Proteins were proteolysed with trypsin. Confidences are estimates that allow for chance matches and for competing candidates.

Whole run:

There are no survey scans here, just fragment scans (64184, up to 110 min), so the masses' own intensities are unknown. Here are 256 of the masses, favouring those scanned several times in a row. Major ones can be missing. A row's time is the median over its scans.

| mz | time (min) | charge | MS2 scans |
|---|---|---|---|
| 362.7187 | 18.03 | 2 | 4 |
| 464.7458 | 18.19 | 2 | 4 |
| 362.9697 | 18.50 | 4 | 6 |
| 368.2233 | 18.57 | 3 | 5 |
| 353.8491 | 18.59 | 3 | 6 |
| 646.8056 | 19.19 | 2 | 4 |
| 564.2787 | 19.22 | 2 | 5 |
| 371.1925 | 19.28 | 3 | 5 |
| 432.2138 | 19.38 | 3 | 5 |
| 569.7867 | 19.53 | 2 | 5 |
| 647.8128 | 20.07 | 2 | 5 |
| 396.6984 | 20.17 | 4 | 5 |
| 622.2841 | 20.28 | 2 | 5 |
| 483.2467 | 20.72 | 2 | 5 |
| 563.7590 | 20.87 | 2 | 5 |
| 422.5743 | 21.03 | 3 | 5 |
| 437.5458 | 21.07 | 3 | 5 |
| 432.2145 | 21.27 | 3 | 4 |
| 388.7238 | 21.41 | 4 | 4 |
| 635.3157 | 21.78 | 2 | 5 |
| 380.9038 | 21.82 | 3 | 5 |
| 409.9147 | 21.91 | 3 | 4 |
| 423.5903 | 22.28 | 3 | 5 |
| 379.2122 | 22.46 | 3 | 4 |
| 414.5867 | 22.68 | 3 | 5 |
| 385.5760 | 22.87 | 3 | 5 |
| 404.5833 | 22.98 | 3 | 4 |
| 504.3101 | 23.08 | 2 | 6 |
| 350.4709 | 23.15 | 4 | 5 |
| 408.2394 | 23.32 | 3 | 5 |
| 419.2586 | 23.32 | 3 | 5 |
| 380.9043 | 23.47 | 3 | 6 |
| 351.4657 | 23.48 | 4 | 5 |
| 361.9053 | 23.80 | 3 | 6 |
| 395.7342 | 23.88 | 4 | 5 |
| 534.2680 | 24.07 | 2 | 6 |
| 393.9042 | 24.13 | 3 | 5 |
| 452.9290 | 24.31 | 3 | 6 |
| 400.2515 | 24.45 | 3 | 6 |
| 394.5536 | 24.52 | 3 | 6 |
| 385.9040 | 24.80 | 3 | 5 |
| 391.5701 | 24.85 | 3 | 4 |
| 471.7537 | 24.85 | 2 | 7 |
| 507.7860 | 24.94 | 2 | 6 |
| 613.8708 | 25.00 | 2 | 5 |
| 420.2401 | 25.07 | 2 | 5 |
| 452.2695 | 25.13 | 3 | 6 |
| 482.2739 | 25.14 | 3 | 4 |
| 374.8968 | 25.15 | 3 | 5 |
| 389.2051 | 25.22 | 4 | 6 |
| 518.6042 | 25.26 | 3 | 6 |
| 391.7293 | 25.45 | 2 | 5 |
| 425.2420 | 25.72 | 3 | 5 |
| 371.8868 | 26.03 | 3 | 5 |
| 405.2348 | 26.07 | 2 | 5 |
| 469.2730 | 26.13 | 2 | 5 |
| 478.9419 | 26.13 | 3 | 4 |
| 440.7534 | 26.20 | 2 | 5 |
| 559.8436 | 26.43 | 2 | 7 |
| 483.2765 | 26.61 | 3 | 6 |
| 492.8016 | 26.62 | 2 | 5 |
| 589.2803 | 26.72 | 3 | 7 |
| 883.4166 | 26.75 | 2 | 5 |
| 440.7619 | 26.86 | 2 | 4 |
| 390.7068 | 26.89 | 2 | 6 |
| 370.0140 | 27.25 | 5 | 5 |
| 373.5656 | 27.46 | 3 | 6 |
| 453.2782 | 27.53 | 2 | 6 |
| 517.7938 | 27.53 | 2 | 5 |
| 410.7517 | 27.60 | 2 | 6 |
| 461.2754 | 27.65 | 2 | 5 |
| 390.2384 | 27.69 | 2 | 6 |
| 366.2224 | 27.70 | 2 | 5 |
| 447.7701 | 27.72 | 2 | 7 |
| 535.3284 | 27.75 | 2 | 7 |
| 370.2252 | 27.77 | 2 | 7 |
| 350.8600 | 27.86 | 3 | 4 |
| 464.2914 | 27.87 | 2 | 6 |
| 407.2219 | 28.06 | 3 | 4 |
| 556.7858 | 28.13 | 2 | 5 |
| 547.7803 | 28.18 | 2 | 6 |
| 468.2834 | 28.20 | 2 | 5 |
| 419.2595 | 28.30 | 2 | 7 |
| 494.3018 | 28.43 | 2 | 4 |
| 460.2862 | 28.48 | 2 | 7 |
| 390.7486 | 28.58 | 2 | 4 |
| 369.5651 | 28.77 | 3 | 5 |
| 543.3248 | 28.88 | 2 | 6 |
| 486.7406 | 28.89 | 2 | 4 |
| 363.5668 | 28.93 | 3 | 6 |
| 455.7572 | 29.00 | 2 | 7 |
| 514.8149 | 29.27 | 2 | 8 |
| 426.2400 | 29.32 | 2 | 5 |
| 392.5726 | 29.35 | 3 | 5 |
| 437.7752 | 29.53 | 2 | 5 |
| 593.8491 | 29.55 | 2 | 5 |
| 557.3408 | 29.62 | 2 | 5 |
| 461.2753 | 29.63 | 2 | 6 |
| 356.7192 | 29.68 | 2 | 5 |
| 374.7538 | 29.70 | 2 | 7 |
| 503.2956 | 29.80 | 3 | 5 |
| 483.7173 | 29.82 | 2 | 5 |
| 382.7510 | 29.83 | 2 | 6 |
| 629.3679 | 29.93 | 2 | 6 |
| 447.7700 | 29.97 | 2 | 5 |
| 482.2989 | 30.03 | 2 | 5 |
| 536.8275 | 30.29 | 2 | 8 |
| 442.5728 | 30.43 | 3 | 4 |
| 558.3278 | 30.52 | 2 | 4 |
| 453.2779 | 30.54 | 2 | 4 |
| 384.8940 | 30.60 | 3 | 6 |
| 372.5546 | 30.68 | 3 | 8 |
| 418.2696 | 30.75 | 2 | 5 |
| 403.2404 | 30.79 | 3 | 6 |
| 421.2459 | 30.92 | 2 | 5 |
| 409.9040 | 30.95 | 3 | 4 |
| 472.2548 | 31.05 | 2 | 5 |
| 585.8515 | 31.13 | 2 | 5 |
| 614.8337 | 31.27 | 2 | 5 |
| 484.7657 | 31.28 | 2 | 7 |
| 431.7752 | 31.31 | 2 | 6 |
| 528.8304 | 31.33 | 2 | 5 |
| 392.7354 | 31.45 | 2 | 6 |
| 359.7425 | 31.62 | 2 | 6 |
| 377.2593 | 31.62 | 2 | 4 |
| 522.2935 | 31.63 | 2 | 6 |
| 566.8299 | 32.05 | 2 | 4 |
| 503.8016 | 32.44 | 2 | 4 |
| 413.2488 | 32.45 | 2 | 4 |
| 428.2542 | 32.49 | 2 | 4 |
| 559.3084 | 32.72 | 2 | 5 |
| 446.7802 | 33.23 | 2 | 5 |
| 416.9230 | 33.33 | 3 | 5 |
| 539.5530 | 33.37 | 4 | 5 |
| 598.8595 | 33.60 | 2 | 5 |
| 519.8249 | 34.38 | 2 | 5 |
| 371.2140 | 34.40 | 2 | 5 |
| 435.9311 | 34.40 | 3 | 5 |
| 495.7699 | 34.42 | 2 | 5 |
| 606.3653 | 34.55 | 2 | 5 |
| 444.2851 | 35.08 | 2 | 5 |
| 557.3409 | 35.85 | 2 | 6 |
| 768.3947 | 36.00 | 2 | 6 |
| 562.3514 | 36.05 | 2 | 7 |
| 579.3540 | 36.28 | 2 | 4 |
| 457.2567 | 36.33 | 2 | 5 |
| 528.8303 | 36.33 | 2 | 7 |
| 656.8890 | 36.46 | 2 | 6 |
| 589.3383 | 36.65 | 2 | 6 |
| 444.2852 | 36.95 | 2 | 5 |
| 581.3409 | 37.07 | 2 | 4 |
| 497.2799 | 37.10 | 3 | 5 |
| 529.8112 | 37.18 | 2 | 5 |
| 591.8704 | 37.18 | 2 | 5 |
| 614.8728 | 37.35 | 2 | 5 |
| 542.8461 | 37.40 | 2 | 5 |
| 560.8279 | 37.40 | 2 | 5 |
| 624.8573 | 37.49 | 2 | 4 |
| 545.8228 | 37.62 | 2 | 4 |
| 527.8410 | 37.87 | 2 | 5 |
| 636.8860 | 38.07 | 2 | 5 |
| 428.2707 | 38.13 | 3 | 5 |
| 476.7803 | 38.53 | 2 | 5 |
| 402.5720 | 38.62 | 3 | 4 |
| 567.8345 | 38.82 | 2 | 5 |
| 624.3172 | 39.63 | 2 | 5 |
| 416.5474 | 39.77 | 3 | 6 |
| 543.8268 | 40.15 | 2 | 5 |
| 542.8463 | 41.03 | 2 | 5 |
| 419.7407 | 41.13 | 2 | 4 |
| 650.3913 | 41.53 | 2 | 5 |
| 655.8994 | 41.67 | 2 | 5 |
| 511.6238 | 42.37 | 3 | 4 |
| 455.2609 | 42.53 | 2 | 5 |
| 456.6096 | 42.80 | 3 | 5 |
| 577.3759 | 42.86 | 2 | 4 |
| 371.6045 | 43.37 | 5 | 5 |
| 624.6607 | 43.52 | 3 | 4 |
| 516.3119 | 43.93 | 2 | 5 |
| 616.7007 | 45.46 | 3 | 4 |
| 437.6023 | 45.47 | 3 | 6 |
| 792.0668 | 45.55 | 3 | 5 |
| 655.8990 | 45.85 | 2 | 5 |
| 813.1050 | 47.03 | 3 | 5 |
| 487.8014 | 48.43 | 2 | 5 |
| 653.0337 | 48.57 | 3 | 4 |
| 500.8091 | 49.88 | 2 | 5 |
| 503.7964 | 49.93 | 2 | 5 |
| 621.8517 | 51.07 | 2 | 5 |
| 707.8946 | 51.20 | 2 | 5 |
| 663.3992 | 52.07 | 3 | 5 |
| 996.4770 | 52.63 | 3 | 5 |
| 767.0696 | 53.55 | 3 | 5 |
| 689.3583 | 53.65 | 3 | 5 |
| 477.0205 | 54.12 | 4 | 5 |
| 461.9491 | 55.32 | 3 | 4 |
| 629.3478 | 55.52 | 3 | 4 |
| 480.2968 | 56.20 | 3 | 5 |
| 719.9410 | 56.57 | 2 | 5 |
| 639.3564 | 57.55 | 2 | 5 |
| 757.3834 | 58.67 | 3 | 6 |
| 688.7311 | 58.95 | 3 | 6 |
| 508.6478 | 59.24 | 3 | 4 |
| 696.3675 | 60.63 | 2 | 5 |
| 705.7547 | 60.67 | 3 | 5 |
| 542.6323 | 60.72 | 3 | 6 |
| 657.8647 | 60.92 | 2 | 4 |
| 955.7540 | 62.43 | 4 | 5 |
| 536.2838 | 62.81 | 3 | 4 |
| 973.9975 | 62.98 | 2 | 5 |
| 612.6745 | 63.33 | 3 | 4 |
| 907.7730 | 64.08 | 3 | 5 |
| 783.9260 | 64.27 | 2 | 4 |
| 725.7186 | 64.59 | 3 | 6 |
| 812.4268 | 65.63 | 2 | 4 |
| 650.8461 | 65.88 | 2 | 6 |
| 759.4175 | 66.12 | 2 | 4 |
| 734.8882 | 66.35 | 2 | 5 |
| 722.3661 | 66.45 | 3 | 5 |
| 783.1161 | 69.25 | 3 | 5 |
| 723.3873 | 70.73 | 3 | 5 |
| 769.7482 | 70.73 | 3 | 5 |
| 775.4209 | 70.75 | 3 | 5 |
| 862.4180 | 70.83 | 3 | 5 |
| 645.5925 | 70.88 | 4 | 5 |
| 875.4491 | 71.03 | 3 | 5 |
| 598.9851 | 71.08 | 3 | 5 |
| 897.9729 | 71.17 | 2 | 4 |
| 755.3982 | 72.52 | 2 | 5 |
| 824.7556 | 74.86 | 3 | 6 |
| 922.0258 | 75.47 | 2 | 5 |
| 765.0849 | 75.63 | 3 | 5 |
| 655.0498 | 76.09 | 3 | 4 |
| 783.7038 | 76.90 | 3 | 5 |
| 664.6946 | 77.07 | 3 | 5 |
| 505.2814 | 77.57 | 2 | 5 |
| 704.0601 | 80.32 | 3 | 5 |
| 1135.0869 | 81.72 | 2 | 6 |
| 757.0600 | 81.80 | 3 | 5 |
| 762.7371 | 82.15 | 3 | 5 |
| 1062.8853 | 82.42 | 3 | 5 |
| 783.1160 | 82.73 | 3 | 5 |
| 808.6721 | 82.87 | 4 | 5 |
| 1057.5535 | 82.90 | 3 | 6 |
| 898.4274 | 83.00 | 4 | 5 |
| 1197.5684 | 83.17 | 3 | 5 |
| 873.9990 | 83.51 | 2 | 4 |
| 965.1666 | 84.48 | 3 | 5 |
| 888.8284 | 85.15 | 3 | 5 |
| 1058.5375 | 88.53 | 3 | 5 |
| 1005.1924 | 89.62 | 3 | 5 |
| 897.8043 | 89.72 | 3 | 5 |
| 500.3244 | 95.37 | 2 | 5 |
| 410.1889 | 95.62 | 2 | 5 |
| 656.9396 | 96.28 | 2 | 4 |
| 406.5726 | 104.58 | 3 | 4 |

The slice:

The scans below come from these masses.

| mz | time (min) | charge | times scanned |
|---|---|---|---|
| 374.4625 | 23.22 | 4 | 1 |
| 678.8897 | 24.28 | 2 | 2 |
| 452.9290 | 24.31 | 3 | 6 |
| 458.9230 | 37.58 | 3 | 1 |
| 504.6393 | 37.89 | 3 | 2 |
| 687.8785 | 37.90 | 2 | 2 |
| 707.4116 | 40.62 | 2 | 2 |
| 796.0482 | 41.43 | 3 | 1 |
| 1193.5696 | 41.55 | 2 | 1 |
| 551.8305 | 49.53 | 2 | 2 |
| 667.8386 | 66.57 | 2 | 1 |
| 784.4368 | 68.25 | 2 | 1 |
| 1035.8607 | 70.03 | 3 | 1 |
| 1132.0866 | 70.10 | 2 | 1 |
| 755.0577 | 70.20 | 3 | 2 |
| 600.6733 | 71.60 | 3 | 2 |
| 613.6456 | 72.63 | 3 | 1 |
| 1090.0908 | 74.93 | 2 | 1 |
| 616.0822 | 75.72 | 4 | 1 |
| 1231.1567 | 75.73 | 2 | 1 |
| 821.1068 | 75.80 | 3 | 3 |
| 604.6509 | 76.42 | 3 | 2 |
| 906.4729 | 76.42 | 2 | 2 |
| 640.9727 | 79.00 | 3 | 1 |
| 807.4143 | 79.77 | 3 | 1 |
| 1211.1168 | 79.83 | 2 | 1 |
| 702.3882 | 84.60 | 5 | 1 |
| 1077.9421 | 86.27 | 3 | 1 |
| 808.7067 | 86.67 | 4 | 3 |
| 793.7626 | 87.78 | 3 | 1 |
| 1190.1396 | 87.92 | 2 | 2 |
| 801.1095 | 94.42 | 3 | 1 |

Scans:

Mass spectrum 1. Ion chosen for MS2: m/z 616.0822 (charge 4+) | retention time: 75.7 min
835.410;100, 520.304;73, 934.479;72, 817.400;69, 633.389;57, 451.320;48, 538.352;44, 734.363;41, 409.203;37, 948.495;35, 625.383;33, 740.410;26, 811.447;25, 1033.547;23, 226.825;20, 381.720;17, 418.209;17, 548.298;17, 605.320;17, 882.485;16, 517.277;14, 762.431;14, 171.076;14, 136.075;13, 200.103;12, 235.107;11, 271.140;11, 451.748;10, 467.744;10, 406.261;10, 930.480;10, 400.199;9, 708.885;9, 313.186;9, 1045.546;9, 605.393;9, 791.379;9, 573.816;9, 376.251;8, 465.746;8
Putative IDs:
* [TMTpro]-TNLEGDVLAQAYAADSSK[TMTpro] (99%)
Fragment annotation: imm(Y) = 136.075 | internal AQ = 200.103 | internal AY = 235.107 | internal AQA = 271.140 | internal LAQ = 313.186 | b_1 = 406.261 | y_1 = 451.320 | b_2 = 520.304 | y_2 = 538.352 | a_3 = 605.393 | y_3 = 625.383 | b_3 = 633.389 | y_4 = 740.410 | b_4 = 762.431 | y_5 = 811.447 | y_6 = 882.485 | b_6 = 934.479 | b_7 = 1033.547 | y_7 = 1045.546

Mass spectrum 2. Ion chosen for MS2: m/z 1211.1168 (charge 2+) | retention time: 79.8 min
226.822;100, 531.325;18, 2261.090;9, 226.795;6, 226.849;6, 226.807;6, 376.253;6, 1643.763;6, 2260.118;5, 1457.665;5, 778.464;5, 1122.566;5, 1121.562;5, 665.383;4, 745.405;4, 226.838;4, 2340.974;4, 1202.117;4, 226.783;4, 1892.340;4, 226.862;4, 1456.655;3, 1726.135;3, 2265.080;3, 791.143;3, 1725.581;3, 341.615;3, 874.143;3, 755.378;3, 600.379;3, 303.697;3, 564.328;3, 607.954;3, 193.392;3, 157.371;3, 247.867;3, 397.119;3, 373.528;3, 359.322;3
Putative IDs:
* [TMTpro]-ATSTISVGYDNFDVDALTAR with an M+1 precursor (90%)
Fragment annotation: b_1 = 376.253 | y_5 = 531.325 | b_3 = 564.328 | b_4 = 665.383 | b_5 = 778.464 | y_10 = 1121.562 | y_10 isotope = 1122.566 | parent-NH3++ = 1202.117 | y_13 = 1456.655 | y_13 isotope = 1457.665

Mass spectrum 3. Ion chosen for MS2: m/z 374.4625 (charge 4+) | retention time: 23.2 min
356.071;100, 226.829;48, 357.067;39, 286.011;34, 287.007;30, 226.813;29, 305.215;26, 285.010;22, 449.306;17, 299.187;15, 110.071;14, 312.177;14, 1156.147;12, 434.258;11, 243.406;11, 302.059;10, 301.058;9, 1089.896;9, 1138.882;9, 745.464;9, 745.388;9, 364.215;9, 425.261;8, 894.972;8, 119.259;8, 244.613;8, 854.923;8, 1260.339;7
Putative IDs:
* [TMTpro]-EHRPVM[Oxidation]LHR (90%)
Fragment annotation: imm(H) = 110.071 | intact tag = 305.215 | y_2 = 312.177 | b_3++ = 364.215 | y_3 = 425.261 | b_1 = 434.258

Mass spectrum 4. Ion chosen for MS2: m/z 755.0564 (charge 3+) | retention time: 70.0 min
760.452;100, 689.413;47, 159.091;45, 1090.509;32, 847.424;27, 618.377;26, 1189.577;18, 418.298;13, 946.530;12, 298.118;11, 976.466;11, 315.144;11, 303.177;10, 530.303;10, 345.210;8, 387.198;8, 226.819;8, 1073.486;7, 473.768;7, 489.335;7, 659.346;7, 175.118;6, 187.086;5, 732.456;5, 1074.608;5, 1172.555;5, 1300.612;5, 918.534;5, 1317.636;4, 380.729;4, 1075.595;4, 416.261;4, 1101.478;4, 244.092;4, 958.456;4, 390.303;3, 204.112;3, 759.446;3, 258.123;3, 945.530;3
Putative IDs:
* [TMTpro]-IAEAAWQVNESTENIGAR (99%)
Fragment annotation: imm(W) = 159.091 | y_1 = 175.118 | internal NE = 244.092 | internal AW = 258.123 | y_3 = 303.177 | internal WQ = 315.144 | a_1 = 390.303 | y_4 = 416.261 | b_1 = 418.298 | b_2 = 489.335 | y_5 = 530.303 | b_3 = 618.377 | y_6 = 659.346 | b_4 = 689.413 | a_5 = 732.456 | b_5 = 760.452 | y_8 = 847.424 | a_6 = 918.534 | b_6 = 946.530 | y_9-H2O = 958.456 | y_9 = 976.466 | y_10-NH3 = 1073.486 | y_10 = 1090.509 | y_11-NH3 = 1172.555 | y_11 = 1189.577 | y_12-NH3 = 1300.612 | y_12 = 1317.636

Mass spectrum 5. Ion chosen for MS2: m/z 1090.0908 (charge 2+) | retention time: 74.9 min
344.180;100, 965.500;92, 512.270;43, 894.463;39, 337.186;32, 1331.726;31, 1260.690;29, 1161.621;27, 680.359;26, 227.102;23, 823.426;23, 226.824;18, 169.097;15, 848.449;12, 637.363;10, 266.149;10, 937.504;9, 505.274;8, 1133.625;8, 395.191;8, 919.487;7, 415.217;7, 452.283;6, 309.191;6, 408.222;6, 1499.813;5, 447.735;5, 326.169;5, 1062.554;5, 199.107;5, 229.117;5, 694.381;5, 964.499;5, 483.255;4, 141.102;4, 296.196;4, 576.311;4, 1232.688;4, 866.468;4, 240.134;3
Putative IDs:
* [TMTpro]-FGQGEAAPVVAPAPAPAPEV (99%)
Fragment annotation: internal AP-CO = 141.102 | internal AP = 169.097 | internal PE-CO = 199.107 | internal PE = 227.102 | y_2-H2O = 229.117 | internal AAP = 240.134 | internal PAP = 266.149 | internal PVV = 296.196 | y_3-H2O = 326.169 | internal APAP = 337.186 | y_3 = 344.180 | internal PAPE = 395.191 | y_4 = 415.217 | b_1 = 452.283 | internal PAPAPA = 505.274 | y_5 = 512.270 | b_3 = 637.363 | y_7 = 680.359 | b_4 = 694.381 | b_5 = 823.426 | y_9 = 848.449 | a_6 = 866.468 | b_6 = 894.463 | y_10 = 919.487 | a_7 = 937.504 | b_7 = 965.500 | b_8 = 1062.554 | a_9 = 1133.625 | b_9 = 1161.621 | a_10 = 1232.688 | b_10 = 1260.690 | b_11 = 1331.726 | b_13 = 1499.813

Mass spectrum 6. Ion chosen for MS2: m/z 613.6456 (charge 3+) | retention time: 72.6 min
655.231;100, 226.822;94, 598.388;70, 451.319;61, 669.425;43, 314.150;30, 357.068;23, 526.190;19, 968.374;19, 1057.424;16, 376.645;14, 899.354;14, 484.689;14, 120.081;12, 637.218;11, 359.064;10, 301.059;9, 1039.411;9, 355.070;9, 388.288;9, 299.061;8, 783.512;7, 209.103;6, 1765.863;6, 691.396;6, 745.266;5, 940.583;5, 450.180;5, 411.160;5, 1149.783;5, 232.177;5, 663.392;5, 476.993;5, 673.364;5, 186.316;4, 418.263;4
Putative IDs:
* HASDDEPFSALAFK[TMTpro] (99%)
Fragment annotation: imm(F) = 120.081 | b_2 = 209.103 | b_7++ = 376.645 | b_4 = 411.160 | b_8++ = 450.180 | y_1 = 451.319 | b_9-H2O++ = 484.689 | b_5 = 526.190 | y_2 = 598.388 | b_6-H2O = 637.218 | b_6 = 655.231 | y_3 = 669.425 | b_8 = 899.354 | y_6 = 940.583 | b_9-H2O = 968.374 | b_10-H2O = 1039.411 | b_10 = 1057.424

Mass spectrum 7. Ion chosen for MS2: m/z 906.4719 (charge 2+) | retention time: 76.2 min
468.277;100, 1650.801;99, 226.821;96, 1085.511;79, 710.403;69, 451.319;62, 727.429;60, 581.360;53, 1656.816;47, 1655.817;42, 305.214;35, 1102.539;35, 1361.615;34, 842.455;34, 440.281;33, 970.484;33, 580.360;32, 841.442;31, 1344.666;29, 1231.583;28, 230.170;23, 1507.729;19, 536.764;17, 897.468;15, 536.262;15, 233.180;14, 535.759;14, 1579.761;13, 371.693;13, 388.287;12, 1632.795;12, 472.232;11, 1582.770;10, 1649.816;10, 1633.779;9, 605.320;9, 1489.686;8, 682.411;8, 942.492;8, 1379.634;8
Putative IDs:
* [TMTpro]-YLEMEDFEK[TMTpro] (99%)
Fragment annotation: intact tag = 305.214 | a_1 = 440.281 | y_1 = 451.319 | b_1 = 468.277 | y_2 = 580.360 | b_2 = 581.360 | a_3 = 682.411 | b_3 = 710.403 | y_3 = 727.429 | b_4 = 841.442 | y_4 = 842.455 | parent-H2O++ = 897.468 | a_5 = 942.492 | b_5 = 970.484 | b_6 = 1085.511 | y_6 = 1102.539 | y_7 = 1231.583 | y_8 = 1344.666 | b_8 = 1361.615

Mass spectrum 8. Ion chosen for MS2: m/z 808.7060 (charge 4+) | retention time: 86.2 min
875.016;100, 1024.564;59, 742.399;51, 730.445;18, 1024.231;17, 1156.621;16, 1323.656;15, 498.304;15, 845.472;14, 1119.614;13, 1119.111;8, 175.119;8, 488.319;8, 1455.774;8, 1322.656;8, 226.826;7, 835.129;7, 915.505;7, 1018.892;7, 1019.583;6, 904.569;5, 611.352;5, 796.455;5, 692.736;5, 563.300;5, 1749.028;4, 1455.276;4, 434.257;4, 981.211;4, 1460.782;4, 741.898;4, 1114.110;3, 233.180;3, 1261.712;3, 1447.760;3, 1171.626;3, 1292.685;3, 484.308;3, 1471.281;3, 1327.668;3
Putative IDs:
* [TMTpro]-EEK[TMTpro]PEFDPILLRPVDDLELTVR (90%)
Fragment annotation: y_1 = 175.119 | b_1 = 434.257 | y_4 = 488.319 | b_3++ = 498.304 | b_2 = 563.300 | b_5++ = 611.352 | b_12+++ = 692.736 | y_6 = 730.445 | b_7++ = 742.399 | b_15+++ = 796.455 | y_7 = 845.472 | y_15++ = 875.016 | b_18+++ = 915.505 | y_19++ = 1119.111 | y_19++ isotope = 1119.614 | y_10 = 1156.621 | y_15 = 1749.028

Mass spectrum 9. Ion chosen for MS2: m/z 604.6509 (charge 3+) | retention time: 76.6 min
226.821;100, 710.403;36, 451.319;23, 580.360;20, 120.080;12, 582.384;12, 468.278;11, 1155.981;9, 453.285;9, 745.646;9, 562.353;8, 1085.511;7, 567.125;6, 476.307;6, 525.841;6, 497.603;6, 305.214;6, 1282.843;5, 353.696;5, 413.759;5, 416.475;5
Same neutral mass as scan 7, at another charge and at about the same time. Recurring here: that scan's b_1, b_3, b_6, y_1 and y_2.
Putative IDs:
* [TMTpro]-YLEMEDFEK[TMTpro] (99%)
Fragment annotation: imm(F) = 120.080 | intact tag = 305.214 | y_1 = 451.319 | b_1 = 468.278 | y_2-H2O = 562.353 | y_2 = 580.360 | b_3 = 710.403 | b_6 = 1085.511

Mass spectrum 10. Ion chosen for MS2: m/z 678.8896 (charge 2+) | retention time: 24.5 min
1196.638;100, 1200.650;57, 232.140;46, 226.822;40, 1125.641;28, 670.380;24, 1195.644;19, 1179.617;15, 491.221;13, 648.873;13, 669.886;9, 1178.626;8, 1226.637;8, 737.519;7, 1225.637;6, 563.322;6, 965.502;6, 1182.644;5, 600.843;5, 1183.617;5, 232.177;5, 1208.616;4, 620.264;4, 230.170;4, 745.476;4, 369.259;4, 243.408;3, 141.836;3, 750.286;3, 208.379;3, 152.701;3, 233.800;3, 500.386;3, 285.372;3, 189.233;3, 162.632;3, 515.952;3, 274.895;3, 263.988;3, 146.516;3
Putative IDs:
* [TMTpro]-K[TMTpro]EGSDGR (90%)
Fragment annotation: y_2 = 232.140 | y_5 = 491.221 | b_5++ = 563.322 | y_6 = 620.264 | parent-H2O++ = 669.886 | parent-NH3++ = 670.380 | b_1 = 737.519 | b_5 = 1125.641

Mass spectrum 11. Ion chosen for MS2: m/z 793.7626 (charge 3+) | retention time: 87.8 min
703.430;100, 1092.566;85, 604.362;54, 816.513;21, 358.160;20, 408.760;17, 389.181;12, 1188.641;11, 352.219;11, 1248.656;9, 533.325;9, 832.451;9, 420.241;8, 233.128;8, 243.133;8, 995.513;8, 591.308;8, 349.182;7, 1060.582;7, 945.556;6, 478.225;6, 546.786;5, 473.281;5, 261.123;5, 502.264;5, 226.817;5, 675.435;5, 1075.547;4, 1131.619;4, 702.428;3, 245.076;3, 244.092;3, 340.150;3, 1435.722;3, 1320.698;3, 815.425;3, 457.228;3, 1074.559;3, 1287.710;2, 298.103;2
Putative IDs:
* [TMTpro]-DIAVLEDAGVPYQLLESSR (99%)
Fragment annotation: internal PY-CO = 233.128 | internal LE = 243.133 | internal DAG = 244.092 | internal ED = 245.076 | internal PY = 261.123 | internal LED-H2O = 340.150 | y_3 = 349.182 | internal LED = 358.160 | internal PYQ = 389.181 | b_1 = 420.241 | internal VLED = 457.228 | y_4 = 478.225 | internal PYQL = 502.264 | b_2 = 533.325 | y_9++ = 546.786 | y_5 = 591.308 | b_3 = 604.362 | a_4 = 675.435 | b_4 = 703.430 | y_7-NH3 = 815.425 | b_5 = 816.513 | y_7 = 832.451 | b_6 = 945.556 | y_8 = 995.513 | b_7 = 1060.582 | y_9-H2O = 1074.559 | y_9-NH3 = 1075.547 | y_9 = 1092.566 | b_8 = 1131.619 | b_9 = 1188.641 | y_11 = 1248.656 | b_10 = 1287.710

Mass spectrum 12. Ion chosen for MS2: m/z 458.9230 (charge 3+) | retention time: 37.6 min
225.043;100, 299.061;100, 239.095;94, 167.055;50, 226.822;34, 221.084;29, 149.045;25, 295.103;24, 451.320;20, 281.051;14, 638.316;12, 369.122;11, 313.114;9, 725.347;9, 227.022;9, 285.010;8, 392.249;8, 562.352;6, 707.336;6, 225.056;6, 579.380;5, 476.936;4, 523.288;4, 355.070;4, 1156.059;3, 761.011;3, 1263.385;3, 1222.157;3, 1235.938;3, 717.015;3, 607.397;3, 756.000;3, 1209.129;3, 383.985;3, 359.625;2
Putative IDs:
* [TMTpro]-SMDSAQK[TMTpro] (90%)
Fragment annotation: b_1 = 392.249 | y_1 = 451.320 | b_2 = 523.288 | y_2-NH3 = 562.352 | y_2 = 579.380 | b_3 = 638.316 | b_4-H2O = 707.336 | b_4 = 725.347

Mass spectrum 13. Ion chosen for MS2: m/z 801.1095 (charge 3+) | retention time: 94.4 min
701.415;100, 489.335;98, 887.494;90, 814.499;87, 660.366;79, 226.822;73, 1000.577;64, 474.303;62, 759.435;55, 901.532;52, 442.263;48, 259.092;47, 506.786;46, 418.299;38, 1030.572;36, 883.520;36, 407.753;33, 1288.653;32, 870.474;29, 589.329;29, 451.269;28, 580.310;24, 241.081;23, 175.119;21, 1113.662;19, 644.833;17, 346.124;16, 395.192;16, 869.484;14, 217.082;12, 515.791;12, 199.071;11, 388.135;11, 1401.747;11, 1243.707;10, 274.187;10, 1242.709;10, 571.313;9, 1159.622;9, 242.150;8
Putative IDs:
* [TMTpro]-IAPDLSEEELIQVADSLVR (99%)
Fragment annotation: y_1 = 175.119 | internal SE-H2O = 199.071 | internal SE = 217.082 | internal EE-H2O = 241.081 | internal IQ = 242.150 | internal EE = 259.092 | y_2 = 274.187 | internal SEE = 346.124 | internal EEE = 388.135 | b_1 = 418.299 | y_4 = 474.303 | b_2 = 489.335 | y_5 = 589.329 | y_6 = 660.366 | b_4 = 701.415 | y_7 = 759.435 | b_5 = 814.499 | y_8-H2O = 869.484 | y_8-NH3 = 870.474 | b_6-H2O = 883.520 | y_8 = 887.494 | b_6 = 901.532 | y_9 = 1000.577 | b_7 = 1030.572 | y_10 = 1113.662 | b_8 = 1159.622 | y_11 = 1242.709 | y_11 isotope = 1243.707 | b_9 = 1288.653 | b_10 = 1401.747

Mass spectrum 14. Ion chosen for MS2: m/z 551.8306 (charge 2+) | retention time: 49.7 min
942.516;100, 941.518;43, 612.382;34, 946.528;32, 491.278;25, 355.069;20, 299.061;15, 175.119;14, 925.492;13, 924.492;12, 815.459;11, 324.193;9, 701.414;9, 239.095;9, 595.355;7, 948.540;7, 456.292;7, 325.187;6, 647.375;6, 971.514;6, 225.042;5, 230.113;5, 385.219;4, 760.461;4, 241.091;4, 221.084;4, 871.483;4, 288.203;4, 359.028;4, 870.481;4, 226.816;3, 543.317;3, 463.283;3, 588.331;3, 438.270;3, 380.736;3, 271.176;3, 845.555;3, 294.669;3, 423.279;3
Putative IDs:
* [TMTpro]-GEPLNLR (99%)
Fragment annotation: y_1 = 175.119 | y_2-NH3 = 271.176 | y_2 = 288.203 | internal PLN = 325.187 | y_3-NH3 = 385.219 | internal PLNL = 438.270 | a_2 = 463.283 | b_2 = 491.278 | parent-NH3++ = 543.317 | b_3 = 588.331 | y_5-NH3 = 595.355 | y_5 = 612.382 | b_4 = 701.414 | b_5 = 815.459

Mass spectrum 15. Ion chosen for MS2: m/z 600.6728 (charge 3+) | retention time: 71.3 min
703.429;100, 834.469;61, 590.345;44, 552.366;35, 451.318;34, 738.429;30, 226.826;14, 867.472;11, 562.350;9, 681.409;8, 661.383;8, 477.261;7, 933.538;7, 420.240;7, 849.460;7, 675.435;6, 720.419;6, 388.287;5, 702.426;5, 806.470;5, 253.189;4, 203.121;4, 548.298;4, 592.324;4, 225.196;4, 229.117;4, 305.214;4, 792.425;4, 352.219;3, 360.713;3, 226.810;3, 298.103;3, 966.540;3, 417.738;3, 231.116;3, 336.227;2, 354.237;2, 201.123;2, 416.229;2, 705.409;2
Putative IDs:
* [TMTpro]-N[Deamidated]GLLMVEGETK[TMTpro] (99%)
Fragment annotation: internal VE-CO = 201.123 | internal MV-CO = 203.121 | internal VE = 229.117 | internal MV = 231.116 | intact tag = 305.214 | y_4-H2O++ = 360.713 | b_1 = 420.240 | y_1 = 451.318 | b_2 = 477.261 | y_2 = 552.366 | a_3 = 562.350 | b_3 = 590.345 | a_4 = 675.435 | y_3 = 681.409 | b_4 = 703.429 | y_4-H2O = 720.419 | y_4 = 738.429 | a_5 = 806.470 | b_5 = 834.469 | y_5-H2O = 849.460 | y_5 = 867.472 | b_6 = 933.538 | y_6 = 966.540

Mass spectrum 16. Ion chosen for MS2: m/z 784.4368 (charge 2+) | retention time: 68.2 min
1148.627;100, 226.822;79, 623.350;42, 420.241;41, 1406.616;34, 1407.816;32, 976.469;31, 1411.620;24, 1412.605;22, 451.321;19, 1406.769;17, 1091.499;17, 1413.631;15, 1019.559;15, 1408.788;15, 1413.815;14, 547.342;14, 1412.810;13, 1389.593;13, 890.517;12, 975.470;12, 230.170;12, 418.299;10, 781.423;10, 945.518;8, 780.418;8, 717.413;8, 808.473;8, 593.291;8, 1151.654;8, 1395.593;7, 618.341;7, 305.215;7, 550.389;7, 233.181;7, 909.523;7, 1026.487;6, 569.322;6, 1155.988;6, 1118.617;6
Putative IDs:
* [TMTpro]-DPTVLDATIYR (90%)
Fragment annotation: intact tag = 305.215 | b_1 = 420.241 | b_3 = 618.341 | y_5 = 623.350 | b_4 = 717.413 | b_6 = 945.518 | y_10 = 1148.627
Likely co-fragmented peptide: [TMTpro]-LELTEEVK[TMTpro], charge 2, m/z 784.97; its peaks: y_1 = 451.321 | b_2 = 547.342 | y_2 = 550.389 | y_4 = 808.473 | b_5 = 890.517 | y_5 = 909.523 | b_6 = 1019.559 | y_7 = 1151.654

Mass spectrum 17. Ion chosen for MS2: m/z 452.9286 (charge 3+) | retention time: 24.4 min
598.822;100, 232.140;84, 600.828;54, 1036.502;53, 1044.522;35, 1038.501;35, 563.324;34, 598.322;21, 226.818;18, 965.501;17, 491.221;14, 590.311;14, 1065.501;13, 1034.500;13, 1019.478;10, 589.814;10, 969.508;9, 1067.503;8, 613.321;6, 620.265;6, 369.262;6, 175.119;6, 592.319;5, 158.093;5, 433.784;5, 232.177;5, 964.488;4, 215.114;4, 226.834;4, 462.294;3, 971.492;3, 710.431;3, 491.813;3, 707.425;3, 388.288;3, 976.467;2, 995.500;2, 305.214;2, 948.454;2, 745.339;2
The same neutral mass as scan 10, at another charge and at about the same time. Recurring here: scan 10's b_5++, y_2, y_5 and y_6.
Putative IDs:
* [TMTpro]-K[TMTpro]EGSDGR (98%)
Fragment annotation: y_1-NH3 = 158.093 | y_1 = 175.119 | y_2-NH3 = 215.114 | y_2 = 232.140 | intact tag = 305.214 | b_1++ = 369.262 | b_2++ = 433.784 | b_3++ = 462.294 | y_5 = 491.221 | b_5++ = 563.324 | y_6 = 620.265

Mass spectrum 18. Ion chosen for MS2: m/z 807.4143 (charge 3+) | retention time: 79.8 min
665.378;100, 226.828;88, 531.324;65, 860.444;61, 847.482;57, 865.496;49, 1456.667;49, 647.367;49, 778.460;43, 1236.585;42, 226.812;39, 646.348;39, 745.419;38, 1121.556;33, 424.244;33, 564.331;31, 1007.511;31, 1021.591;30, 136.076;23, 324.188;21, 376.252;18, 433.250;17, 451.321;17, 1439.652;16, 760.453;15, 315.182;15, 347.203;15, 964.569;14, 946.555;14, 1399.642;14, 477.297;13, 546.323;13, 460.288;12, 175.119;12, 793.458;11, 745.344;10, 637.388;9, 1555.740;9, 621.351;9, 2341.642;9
Putative IDs:
* [TMTpro]-ATSTISVGYDNFDVDALTAR (99%)
Fragment annotation: imm(Y) = 136.076 | y_1 = 175.119 | y_3 = 347.203 | b_1 = 376.252 | y_4 = 460.288 | b_2 = 477.297 | y_5 = 531.324 | b_3-H2O = 546.323 | b_3 = 564.331 | y_6 = 646.348 | b_4-H2O = 647.367 | b_4 = 665.378 | y_7 = 745.419 | b_5-H2O = 760.453 | b_5 = 778.460 | b_6-H2O = 847.482 | y_8 = 860.444 | b_6 = 865.496 | b_7-H2O = 946.555 | b_7 = 964.569 | y_9 = 1007.511 | b_8 = 1021.591 | y_10 = 1121.556 | y_11 = 1236.585 | y_12 = 1399.642 | y_13-NH3 = 1439.652 | y_13 = 1456.667 | y_14 = 1555.740

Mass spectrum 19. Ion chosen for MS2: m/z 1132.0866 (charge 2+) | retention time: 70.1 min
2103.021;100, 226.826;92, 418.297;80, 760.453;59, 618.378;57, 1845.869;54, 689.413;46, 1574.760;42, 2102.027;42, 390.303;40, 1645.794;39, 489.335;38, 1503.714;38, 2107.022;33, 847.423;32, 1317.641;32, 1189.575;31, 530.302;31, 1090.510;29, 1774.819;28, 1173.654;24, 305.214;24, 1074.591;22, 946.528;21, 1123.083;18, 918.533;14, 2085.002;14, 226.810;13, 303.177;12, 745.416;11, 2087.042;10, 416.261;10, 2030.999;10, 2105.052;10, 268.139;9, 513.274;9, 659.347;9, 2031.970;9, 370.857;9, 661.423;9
The same neutral mass as scan 4, at another charge and at about the same time. Recurring here: that scan's y_3, y_4, y_5, y_6, y_8, y_10, y_11 and y_12.
Putative IDs:
* [TMTpro]-IAEAAWQVNESTENIGAR (99%)
Fragment annotation: y_3 = 303.177 | intact tag = 305.214 | a_1 = 390.303 | y_4 = 416.261 | b_1 = 418.297 | b_2 = 489.335 | y_5-NH3 = 513.274 | y_5 = 530.302 | b_3 = 618.378 | y_6 = 659.347 | a_4 = 661.423 | b_4 = 689.413 | b_5 = 760.453 | y_8 = 847.423 | a_6 = 918.533 | b_6 = 946.528 | b_7 = 1074.591 | y_10 = 1090.510 | parent-H2O++ = 1123.083 | b_8 = 1173.654 | y_11 = 1189.575 | y_12 = 1317.641 | y_13 = 1503.714 | y_14 = 1574.760 | y_15 = 1645.794 | y_16 = 1774.819 | y_17 = 1845.869

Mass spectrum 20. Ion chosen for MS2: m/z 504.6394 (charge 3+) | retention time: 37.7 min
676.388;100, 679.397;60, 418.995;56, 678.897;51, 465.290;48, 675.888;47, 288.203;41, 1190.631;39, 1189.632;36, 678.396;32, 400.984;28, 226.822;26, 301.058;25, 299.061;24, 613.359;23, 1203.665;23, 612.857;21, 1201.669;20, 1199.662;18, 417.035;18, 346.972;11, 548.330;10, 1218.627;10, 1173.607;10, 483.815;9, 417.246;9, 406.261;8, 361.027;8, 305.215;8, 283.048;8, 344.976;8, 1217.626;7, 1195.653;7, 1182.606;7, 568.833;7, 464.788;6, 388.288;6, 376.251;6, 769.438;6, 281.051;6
Putative IDs:
* [TMTpro]-AGTK[TMTpro]EELR (90%)
Fragment annotation: y_2 = 288.203 | intact tag = 305.215 | b_1 = 376.251 | y_3 = 417.246 | b_4++ = 483.815 | y_7++ = 568.833 | b_6++ = 612.857 | b_6++ isotope = 613.359

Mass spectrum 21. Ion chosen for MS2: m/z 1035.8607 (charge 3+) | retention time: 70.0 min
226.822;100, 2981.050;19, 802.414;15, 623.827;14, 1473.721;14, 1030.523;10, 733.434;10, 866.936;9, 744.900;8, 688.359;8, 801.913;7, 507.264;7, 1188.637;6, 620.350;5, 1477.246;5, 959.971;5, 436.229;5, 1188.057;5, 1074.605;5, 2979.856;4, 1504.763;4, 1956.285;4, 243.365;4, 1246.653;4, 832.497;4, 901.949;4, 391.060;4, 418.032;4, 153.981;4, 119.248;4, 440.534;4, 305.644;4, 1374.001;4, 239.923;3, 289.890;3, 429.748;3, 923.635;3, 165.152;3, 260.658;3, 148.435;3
Putative IDs:
* [TMTpro]-RPGAGPQYDQIDEADNGNAVIIAGFGR (90%)
Fragment annotation: y_4 = 436.229 | y_5 = 507.264 | y_6 = 620.350 | b_9++ = 623.827 | y_7 = 733.434 | b_12++ = 801.913 | y_8 = 832.497 | b_14++ = 901.949 | y_11 = 1074.605 | y_12 = 1188.637 | b_9 = 1246.653

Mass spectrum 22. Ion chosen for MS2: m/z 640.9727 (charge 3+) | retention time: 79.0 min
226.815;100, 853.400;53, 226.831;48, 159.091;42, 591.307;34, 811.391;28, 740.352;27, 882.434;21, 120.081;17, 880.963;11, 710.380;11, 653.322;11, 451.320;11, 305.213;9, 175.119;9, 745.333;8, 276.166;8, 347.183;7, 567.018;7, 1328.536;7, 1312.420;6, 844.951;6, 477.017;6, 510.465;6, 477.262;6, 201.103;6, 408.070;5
Putative IDs:
* [TMTpro]-GDNFDWAASFTETR (99%)
Fragment annotation: imm(F) = 120.081 | imm(W) = 159.091 | y_1 = 175.119 | y_2 = 276.166 | intact tag = 305.213 | b_2 = 477.262 | b_3 = 591.307 | y_5 = 653.322 | y_6 = 740.352 | y_7 = 811.391 | b_5 = 853.400 | y_8 = 882.434

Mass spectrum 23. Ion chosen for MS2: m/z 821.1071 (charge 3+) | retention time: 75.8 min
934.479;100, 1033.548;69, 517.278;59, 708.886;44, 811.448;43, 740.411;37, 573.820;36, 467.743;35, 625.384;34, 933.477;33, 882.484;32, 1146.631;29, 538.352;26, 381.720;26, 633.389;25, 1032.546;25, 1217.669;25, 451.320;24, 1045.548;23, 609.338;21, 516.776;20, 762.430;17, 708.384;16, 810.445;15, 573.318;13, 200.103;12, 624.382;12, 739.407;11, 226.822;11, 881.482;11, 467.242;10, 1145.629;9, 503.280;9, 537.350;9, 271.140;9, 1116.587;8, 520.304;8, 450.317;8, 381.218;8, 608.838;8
The same neutral mass as scan 1, at another charge and at about the same time. Recurring here: that scan's b_7, y_1, y_2, y_3, y_4, y_5, y_6 and y_7.
Putative IDs:
* [TMTpro]-TNLEGDVLAQAYAADSSK[TMTpro] (99%)
Fragment annotation: internal AQ = 200.103 | internal AQA = 271.140 | y_1 = 451.320 | b_2-NH3 = 503.280 | b_2 = 520.304 | y_2 = 538.352 | y_3 = 625.384 | b_3 = 633.389 | y_4 = 740.411 | b_4 = 762.430 | y_5 = 811.448 | y_6 = 882.484 | b_6 = 934.479 | b_7 = 1033.548 | y_7 = 1045.548 | y_8 = 1116.587 | b_8 = 1146.631 | b_9 = 1217.669

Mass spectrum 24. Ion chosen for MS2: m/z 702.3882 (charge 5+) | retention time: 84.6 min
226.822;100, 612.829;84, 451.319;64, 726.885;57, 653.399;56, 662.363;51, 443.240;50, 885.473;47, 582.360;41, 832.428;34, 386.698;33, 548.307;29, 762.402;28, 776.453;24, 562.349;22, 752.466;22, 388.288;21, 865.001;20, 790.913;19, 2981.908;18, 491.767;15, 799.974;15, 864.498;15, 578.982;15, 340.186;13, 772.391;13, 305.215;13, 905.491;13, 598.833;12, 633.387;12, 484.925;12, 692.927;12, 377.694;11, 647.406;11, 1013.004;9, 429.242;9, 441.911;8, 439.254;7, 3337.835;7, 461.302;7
Putative IDs:
* [TMTpro]-EHSNLPIEVEAGTVEDVK[TMTpro]EAVAMK[TMTpro] (99%)
Fragment annotation: intact tag = 305.215 | internal PIE = 340.186 | b_4-H2O++ = 377.694 | b_4++ = 386.698 | internal PIEV = 439.254 | b_5++ = 443.240 | y_1 = 451.319 | b_6++ = 491.767 | b_7++ = 548.307 | internal K[TMTpro]E = 562.349 | y_2 = 582.360 | b_8++ = 612.829 | internal K[TMTpro]EA = 633.387 | internal DVK[TMTpro] = 647.406 | y_3 = 653.399 | b_9++ = 662.363 | y_7++ = 692.927 | b_10++ = 726.885 | y_4 = 752.466 | b_11++ = 762.402 | b_4 = 772.391 | b_12++ = 790.913 | y_9++ = 799.974 | b_13-H2O++ = 832.428 | y_10++ = 864.498 | y_10++ isotope = 865.001 | b_5 = 885.473 | b_16++ = 1013.004

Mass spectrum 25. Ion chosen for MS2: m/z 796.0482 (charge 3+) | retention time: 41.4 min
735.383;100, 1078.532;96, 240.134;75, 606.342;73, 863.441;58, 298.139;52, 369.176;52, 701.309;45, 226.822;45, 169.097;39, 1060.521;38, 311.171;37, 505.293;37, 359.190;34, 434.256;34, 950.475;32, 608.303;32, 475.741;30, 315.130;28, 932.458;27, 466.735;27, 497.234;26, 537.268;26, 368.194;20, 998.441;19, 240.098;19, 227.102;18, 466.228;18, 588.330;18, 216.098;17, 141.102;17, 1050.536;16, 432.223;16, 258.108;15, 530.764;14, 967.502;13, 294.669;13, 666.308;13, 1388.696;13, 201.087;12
Putative IDs:
* [TMTpro]-EATEQSQPAAAPEAPAAEQGE (90%)
Fragment annotation: internal PA-CO = 141.102 | internal PA = 169.097 | internal EA = 201.087 | internal QS = 216.098 | internal PE = 227.102 | internal EQ-H2O = 240.098 | internal PAA = 240.134 | internal EQ = 258.108 | internal APE = 298.139 | internal PAAA = 311.171 | y_3-H2O = 315.130 | internal QPAA = 368.194 | internal AAPE = 369.176 | b_1 = 434.256 | internal PEAPA = 466.228 | internal PAAEQ = 497.234 | b_2 = 505.293 | internal PAAAPE = 537.268 | b_3-H2O = 588.330 | b_3 = 606.342 | y_7 = 701.309 | b_4 = 735.383 | b_5 = 863.441 | b_6-H2O = 932.458 | b_6 = 950.475 | y_10 = 998.441 | a_7 = 1050.536 | b_7-H2O = 1060.521 | b_7 = 1078.532 | b_11 = 1388.696

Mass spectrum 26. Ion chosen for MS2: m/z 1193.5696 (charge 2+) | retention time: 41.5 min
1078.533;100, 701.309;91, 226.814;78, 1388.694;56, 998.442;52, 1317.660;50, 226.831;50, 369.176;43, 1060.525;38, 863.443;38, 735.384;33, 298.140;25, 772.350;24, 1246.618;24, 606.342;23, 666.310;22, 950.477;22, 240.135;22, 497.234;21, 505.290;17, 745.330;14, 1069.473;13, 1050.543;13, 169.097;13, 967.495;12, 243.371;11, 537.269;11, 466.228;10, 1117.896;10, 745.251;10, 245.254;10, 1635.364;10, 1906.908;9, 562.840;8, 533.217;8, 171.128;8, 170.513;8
Same neutral mass as scan 25, in a different charge state and at about the same time. Shared peaks include that scan's b_3, b_4, b_5, b_6, b_7, b_11, y_7 and y_10.
Putative IDs:
* [TMTpro]-EATEQSQPAAAPEAPAAEQGE (99%)
Fragment annotation: internal PA = 169.097 | internal PAA = 240.135 | internal APE = 298.140 | internal AAPE = 369.176 | internal PEAPA = 466.228 | internal PAAEQ = 497.234 | b_2 = 505.290 | y_5 = 533.217 | internal PAAAPE = 537.269 | b_3 = 606.342 | y_7 = 701.309 | b_4 = 735.384 | y_8 = 772.350 | b_5 = 863.443 | b_6 = 950.477 | y_10 = 998.442 | a_7 = 1050.543 | b_7-H2O = 1060.525 | y_11 = 1069.473 | b_7 = 1078.533 | b_9 = 1246.618 | b_10 = 1317.660 | b_11 = 1388.694

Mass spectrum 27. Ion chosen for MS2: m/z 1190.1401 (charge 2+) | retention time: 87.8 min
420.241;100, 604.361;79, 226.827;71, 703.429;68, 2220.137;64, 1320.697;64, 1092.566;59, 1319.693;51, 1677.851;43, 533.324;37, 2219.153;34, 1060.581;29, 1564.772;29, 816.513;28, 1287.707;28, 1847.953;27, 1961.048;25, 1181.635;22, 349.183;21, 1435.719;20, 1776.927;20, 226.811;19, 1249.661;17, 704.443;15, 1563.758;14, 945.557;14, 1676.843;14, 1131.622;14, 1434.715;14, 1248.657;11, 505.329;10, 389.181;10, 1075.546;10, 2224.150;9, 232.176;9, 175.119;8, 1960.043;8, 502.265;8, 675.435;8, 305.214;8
Same neutral mass as scan 11, in a different charge state and at about the same time. The peaks in common include scan 11's b_5, b_6, b_7, b_8, b_10, y_3, y_9 and y_11.
Putative IDs:
* [TMTpro]-DIAVLEDAGVPYQLLESSR (99%)
Fragment annotation: y_1 = 175.119 | intact tag = 305.214 | y_3 = 349.183 | internal PYQ = 389.181 | b_1 = 420.241 | internal PYQL = 502.265 | a_2 = 505.329 | b_2 = 533.324 | b_3 = 604.361 | a_4 = 675.435 | b_4 = 703.429 | b_5 = 816.513 | b_6 = 945.557 | b_7 = 1060.581 | y_9-NH3 = 1075.546 | y_9 = 1092.566 | b_8 = 1131.622 | parent-NH3++ = 1181.635 | y_11 = 1248.657 | y_11 isotope = 1249.661 | b_10 = 1287.707 | y_12 = 1319.693 | y_12 isotope = 1320.697 | y_13 = 1434.715 | y_13 isotope = 1435.719 | y_14 = 1563.758 | y_15 = 1676.843 | y_18 = 1960.043

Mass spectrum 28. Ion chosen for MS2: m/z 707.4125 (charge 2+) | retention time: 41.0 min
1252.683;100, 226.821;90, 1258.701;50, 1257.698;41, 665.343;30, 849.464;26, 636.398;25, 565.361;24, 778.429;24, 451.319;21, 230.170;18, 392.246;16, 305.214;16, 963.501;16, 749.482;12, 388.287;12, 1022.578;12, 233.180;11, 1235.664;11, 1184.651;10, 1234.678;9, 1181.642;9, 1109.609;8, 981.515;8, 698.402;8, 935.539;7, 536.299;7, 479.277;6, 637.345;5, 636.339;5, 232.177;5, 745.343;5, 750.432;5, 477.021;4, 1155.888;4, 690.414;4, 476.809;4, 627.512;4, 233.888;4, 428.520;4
Putative IDs:
* [TMTpro]-SSGELANK[TMTpro] (99%)
Fragment annotation: intact tag = 305.214 | b_1 = 392.246 | y_1 = 451.319 | b_2 = 479.277 | b_3 = 536.299 | y_2 = 565.361 | y_3 = 636.398 | a_4 = 637.345 | b_4 = 665.343 | parent-H2O++ = 698.402 | y_4 = 749.482 | a_5 = 750.432 | b_5 = 778.429 | b_6 = 849.464 | y_6 = 935.539 | b_7 = 963.501 | y_7 = 1022.578

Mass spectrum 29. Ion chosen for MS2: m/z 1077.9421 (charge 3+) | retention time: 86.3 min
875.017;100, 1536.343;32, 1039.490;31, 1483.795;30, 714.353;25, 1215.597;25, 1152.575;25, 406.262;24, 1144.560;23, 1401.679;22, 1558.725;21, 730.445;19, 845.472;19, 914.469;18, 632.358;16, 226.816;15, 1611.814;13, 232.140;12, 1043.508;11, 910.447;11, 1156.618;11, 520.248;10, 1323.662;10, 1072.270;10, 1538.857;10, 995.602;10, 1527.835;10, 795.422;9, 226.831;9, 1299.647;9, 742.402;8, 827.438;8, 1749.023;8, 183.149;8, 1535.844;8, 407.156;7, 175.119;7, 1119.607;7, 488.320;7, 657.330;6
Same neutral mass as scan 8, at another charge and at about the same time. The peaks in common include that scan's b_7++, y_1, y_4, y_6, y_7, y_10, y_15 and y_15++.
Putative IDs:
* [TMTpro]-EEK[TMTpro]PEFDPILLRPVDDLELTVR (90%)
Fragment annotation: y_1 = 175.119 | a_1 = 406.262 | y_4 = 488.320 | y_6 = 730.445 | b_7++ = 742.402 | y_7 = 845.472 | y_15++ = 875.017 | b_3 = 995.602 | parent-NH3+++ = 1072.270 | y_10 = 1156.618 | b_7 = 1483.795 | y_15 = 1749.023

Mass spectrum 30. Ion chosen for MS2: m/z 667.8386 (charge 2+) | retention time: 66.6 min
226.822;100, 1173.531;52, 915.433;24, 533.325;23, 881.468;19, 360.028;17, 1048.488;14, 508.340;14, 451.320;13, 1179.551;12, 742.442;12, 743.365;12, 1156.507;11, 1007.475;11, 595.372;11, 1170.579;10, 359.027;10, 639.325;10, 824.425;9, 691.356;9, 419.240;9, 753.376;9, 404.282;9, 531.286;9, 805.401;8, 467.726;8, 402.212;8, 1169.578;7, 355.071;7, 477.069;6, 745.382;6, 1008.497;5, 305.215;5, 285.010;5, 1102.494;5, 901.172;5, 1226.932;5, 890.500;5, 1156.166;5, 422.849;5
Putative IDs:
* [TMTpro]-DFEGYPFR (75%)
* another sequence or form (25%)
Fragment annotation: intact tag = 305.215 | y_3-NH3 = 402.212 | y_3 = 419.240 | y_5 = 639.325 | b_4 = 753.376 | y_7 = 915.433
Likely co-fragmented peptide: [TMTpro]-LDYQGIYTPDQVER, charge 3, m/z 667.68; its peaks: y_4 = 531.286 | b_2 = 533.325 | y_6 = 743.365 | b_5 = 881.468 | y_8 = 1007.475

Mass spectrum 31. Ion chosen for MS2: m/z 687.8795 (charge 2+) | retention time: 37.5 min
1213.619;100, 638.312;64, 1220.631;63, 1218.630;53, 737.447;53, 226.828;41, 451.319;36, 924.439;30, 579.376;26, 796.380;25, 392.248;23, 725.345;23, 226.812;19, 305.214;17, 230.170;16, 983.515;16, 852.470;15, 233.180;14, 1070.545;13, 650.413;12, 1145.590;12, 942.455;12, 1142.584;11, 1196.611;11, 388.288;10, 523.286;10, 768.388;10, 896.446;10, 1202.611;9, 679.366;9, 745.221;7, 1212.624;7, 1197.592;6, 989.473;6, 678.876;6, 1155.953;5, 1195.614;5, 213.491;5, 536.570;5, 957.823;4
The same neutral mass as scan 12, at another charge and at about the same time. The peaks in common include scan 12's b_1, b_2, b_3, b_4, y_1 and y_2.
Putative IDs:
* [TMTpro]-SMDSAQK[TMTpro] (99%)
Fragment annotation: intact tag = 305.214 | b_1 = 392.248 | y_1 = 451.319 | b_2 = 523.286 | y_2 = 579.376 | b_3 = 638.312 | y_3 = 650.413 | parent-H2O++ = 678.876 | parent-NH3++ = 679.366 | b_4 = 725.345 | y_4 = 737.447 | a_5 = 768.388 | b_5 = 796.380 | y_5 = 852.470 | a_6 = 896.446 | b_6 = 924.439 | y_6 = 983.515

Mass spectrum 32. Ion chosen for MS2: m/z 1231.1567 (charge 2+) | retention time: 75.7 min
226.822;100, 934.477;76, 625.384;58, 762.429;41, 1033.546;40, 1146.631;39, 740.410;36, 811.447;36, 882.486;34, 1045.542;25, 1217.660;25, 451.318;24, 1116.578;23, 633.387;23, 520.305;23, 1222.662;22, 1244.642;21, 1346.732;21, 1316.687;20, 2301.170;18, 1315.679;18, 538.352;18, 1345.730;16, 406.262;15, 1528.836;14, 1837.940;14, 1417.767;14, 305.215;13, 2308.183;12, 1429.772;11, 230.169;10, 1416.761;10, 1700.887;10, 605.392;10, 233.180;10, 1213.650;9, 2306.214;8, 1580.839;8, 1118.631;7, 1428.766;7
Same neutral mass as scan 23, in a different charge state and at about the same time. Recurring here: scan 23's y_1, y_2, y_3, y_4, y_5, y_6, y_7 and y_8.
Putative IDs:
* [TMTpro]-TNLEGDVLAQAYAADSSK[TMTpro] (99%)
Fragment annotation: intact tag = 305.215 | b_1 = 406.262 | y_1 = 451.318 | b_2 = 520.305 | y_2 = 538.352 | a_3 = 605.392 | y_3 = 625.384 | b_3 = 633.387 | y_4 = 740.410 | b_4 = 762.429 | y_5 = 811.447 | y_6 = 882.486 | b_6 = 934.477 | b_7 = 1033.546 | y_7 = 1045.542 | y_8 = 1116.578 | a_8 = 1118.631 | b_8 = 1146.631 | b_9 = 1217.660 | y_9 = 1244.642 | y_10 = 1315.679 | y_10 isotope = 1316.687 | b_10 = 1345.730 | b_10 isotope = 1346.732 | b_11 = 1416.761 | b_11 isotope = 1417.767 | y_11 = 1428.766 | y_11 isotope = 1429.772

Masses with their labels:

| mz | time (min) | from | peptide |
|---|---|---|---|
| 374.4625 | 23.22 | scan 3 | [TMTpro]-EHRPVM[Oxidation]LHR |
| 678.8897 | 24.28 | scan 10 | [TMTpro]-K[TMTpro]EGSDGR |
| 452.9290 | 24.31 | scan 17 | [TMTpro]-K[TMTpro]EGSDGR |
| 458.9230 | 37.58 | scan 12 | [TMTpro]-SMDSAQK[TMTpro] |
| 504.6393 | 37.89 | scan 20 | [TMTpro]-AGTK[TMTpro]EELR |
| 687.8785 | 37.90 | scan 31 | [TMTpro]-SMDSAQK[TMTpro] |
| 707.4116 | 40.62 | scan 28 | [TMTpro]-SSGELANK[TMTpro] |
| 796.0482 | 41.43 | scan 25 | [TMTpro]-EATEQSQPAAAPEAPAAEQGE |
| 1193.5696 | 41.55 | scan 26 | [TMTpro]-EATEQSQPAAAPEAPAAEQGE |
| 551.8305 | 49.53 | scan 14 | [TMTpro]-GEPLNLR |
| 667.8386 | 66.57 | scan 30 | [TMTpro]-DFEGYPFR (uncertain) |
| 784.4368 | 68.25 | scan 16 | [TMTpro]-DPTVLDATIYR |
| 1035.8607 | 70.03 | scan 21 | [TMTpro]-RPGAGPQYDQIDEADNGNAVIIAGFGR |
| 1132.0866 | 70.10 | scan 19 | [TMTpro]-IAEAAWQVNESTENIGAR |
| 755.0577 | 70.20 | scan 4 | [TMTpro]-IAEAAWQVNESTENIGAR |
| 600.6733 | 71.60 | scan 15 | [TMTpro]-N[Deamidated]GLLMVEGETK[TMTpro] |
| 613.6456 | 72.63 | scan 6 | HASDDEPFSALAFK[TMTpro] |
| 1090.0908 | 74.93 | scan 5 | [TMTpro]-FGQGEAAPVVAPAPAPAPEV |
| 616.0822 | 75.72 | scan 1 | [TMTpro]-TNLEGDVLAQAYAADSSK[TMTpro] |
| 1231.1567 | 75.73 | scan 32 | [TMTpro]-TNLEGDVLAQAYAADSSK[TMTpro] |
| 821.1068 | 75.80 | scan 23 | [TMTpro]-TNLEGDVLAQAYAADSSK[TMTpro] |
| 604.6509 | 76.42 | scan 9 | [TMTpro]-YLEMEDFEK[TMTpro] |
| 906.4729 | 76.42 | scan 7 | [TMTpro]-YLEMEDFEK[TMTpro] |
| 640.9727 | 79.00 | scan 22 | [TMTpro]-GDNFDWAASFTETR |
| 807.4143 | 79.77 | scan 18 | [TMTpro]-ATSTISVGYDNFDVDALTAR |
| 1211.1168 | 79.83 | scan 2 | [TMTpro]-ATSTISVGYDNFDVDALTAR with an M+1 precursor |
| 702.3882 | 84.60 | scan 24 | [TMTpro]-EHSNLPIEVEAGTVEDVK[TMTpro]EAVAMK[TMTpro] |
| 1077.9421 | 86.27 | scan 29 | [TMTpro]-EEK[TMTpro]PEFDPILLRPVDDLELTVR |
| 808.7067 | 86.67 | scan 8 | [TMTpro]-EEK[TMTpro]PEFDPILLRPVDDLELTVR |
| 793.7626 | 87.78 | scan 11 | [TMTpro]-DIAVLEDAGVPYQLLESSR |
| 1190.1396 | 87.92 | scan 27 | [TMTpro]-DIAVLEDAGVPYQLLESSR |
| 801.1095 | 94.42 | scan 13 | [TMTpro]-IAPDLSEEELIQVADSLVR |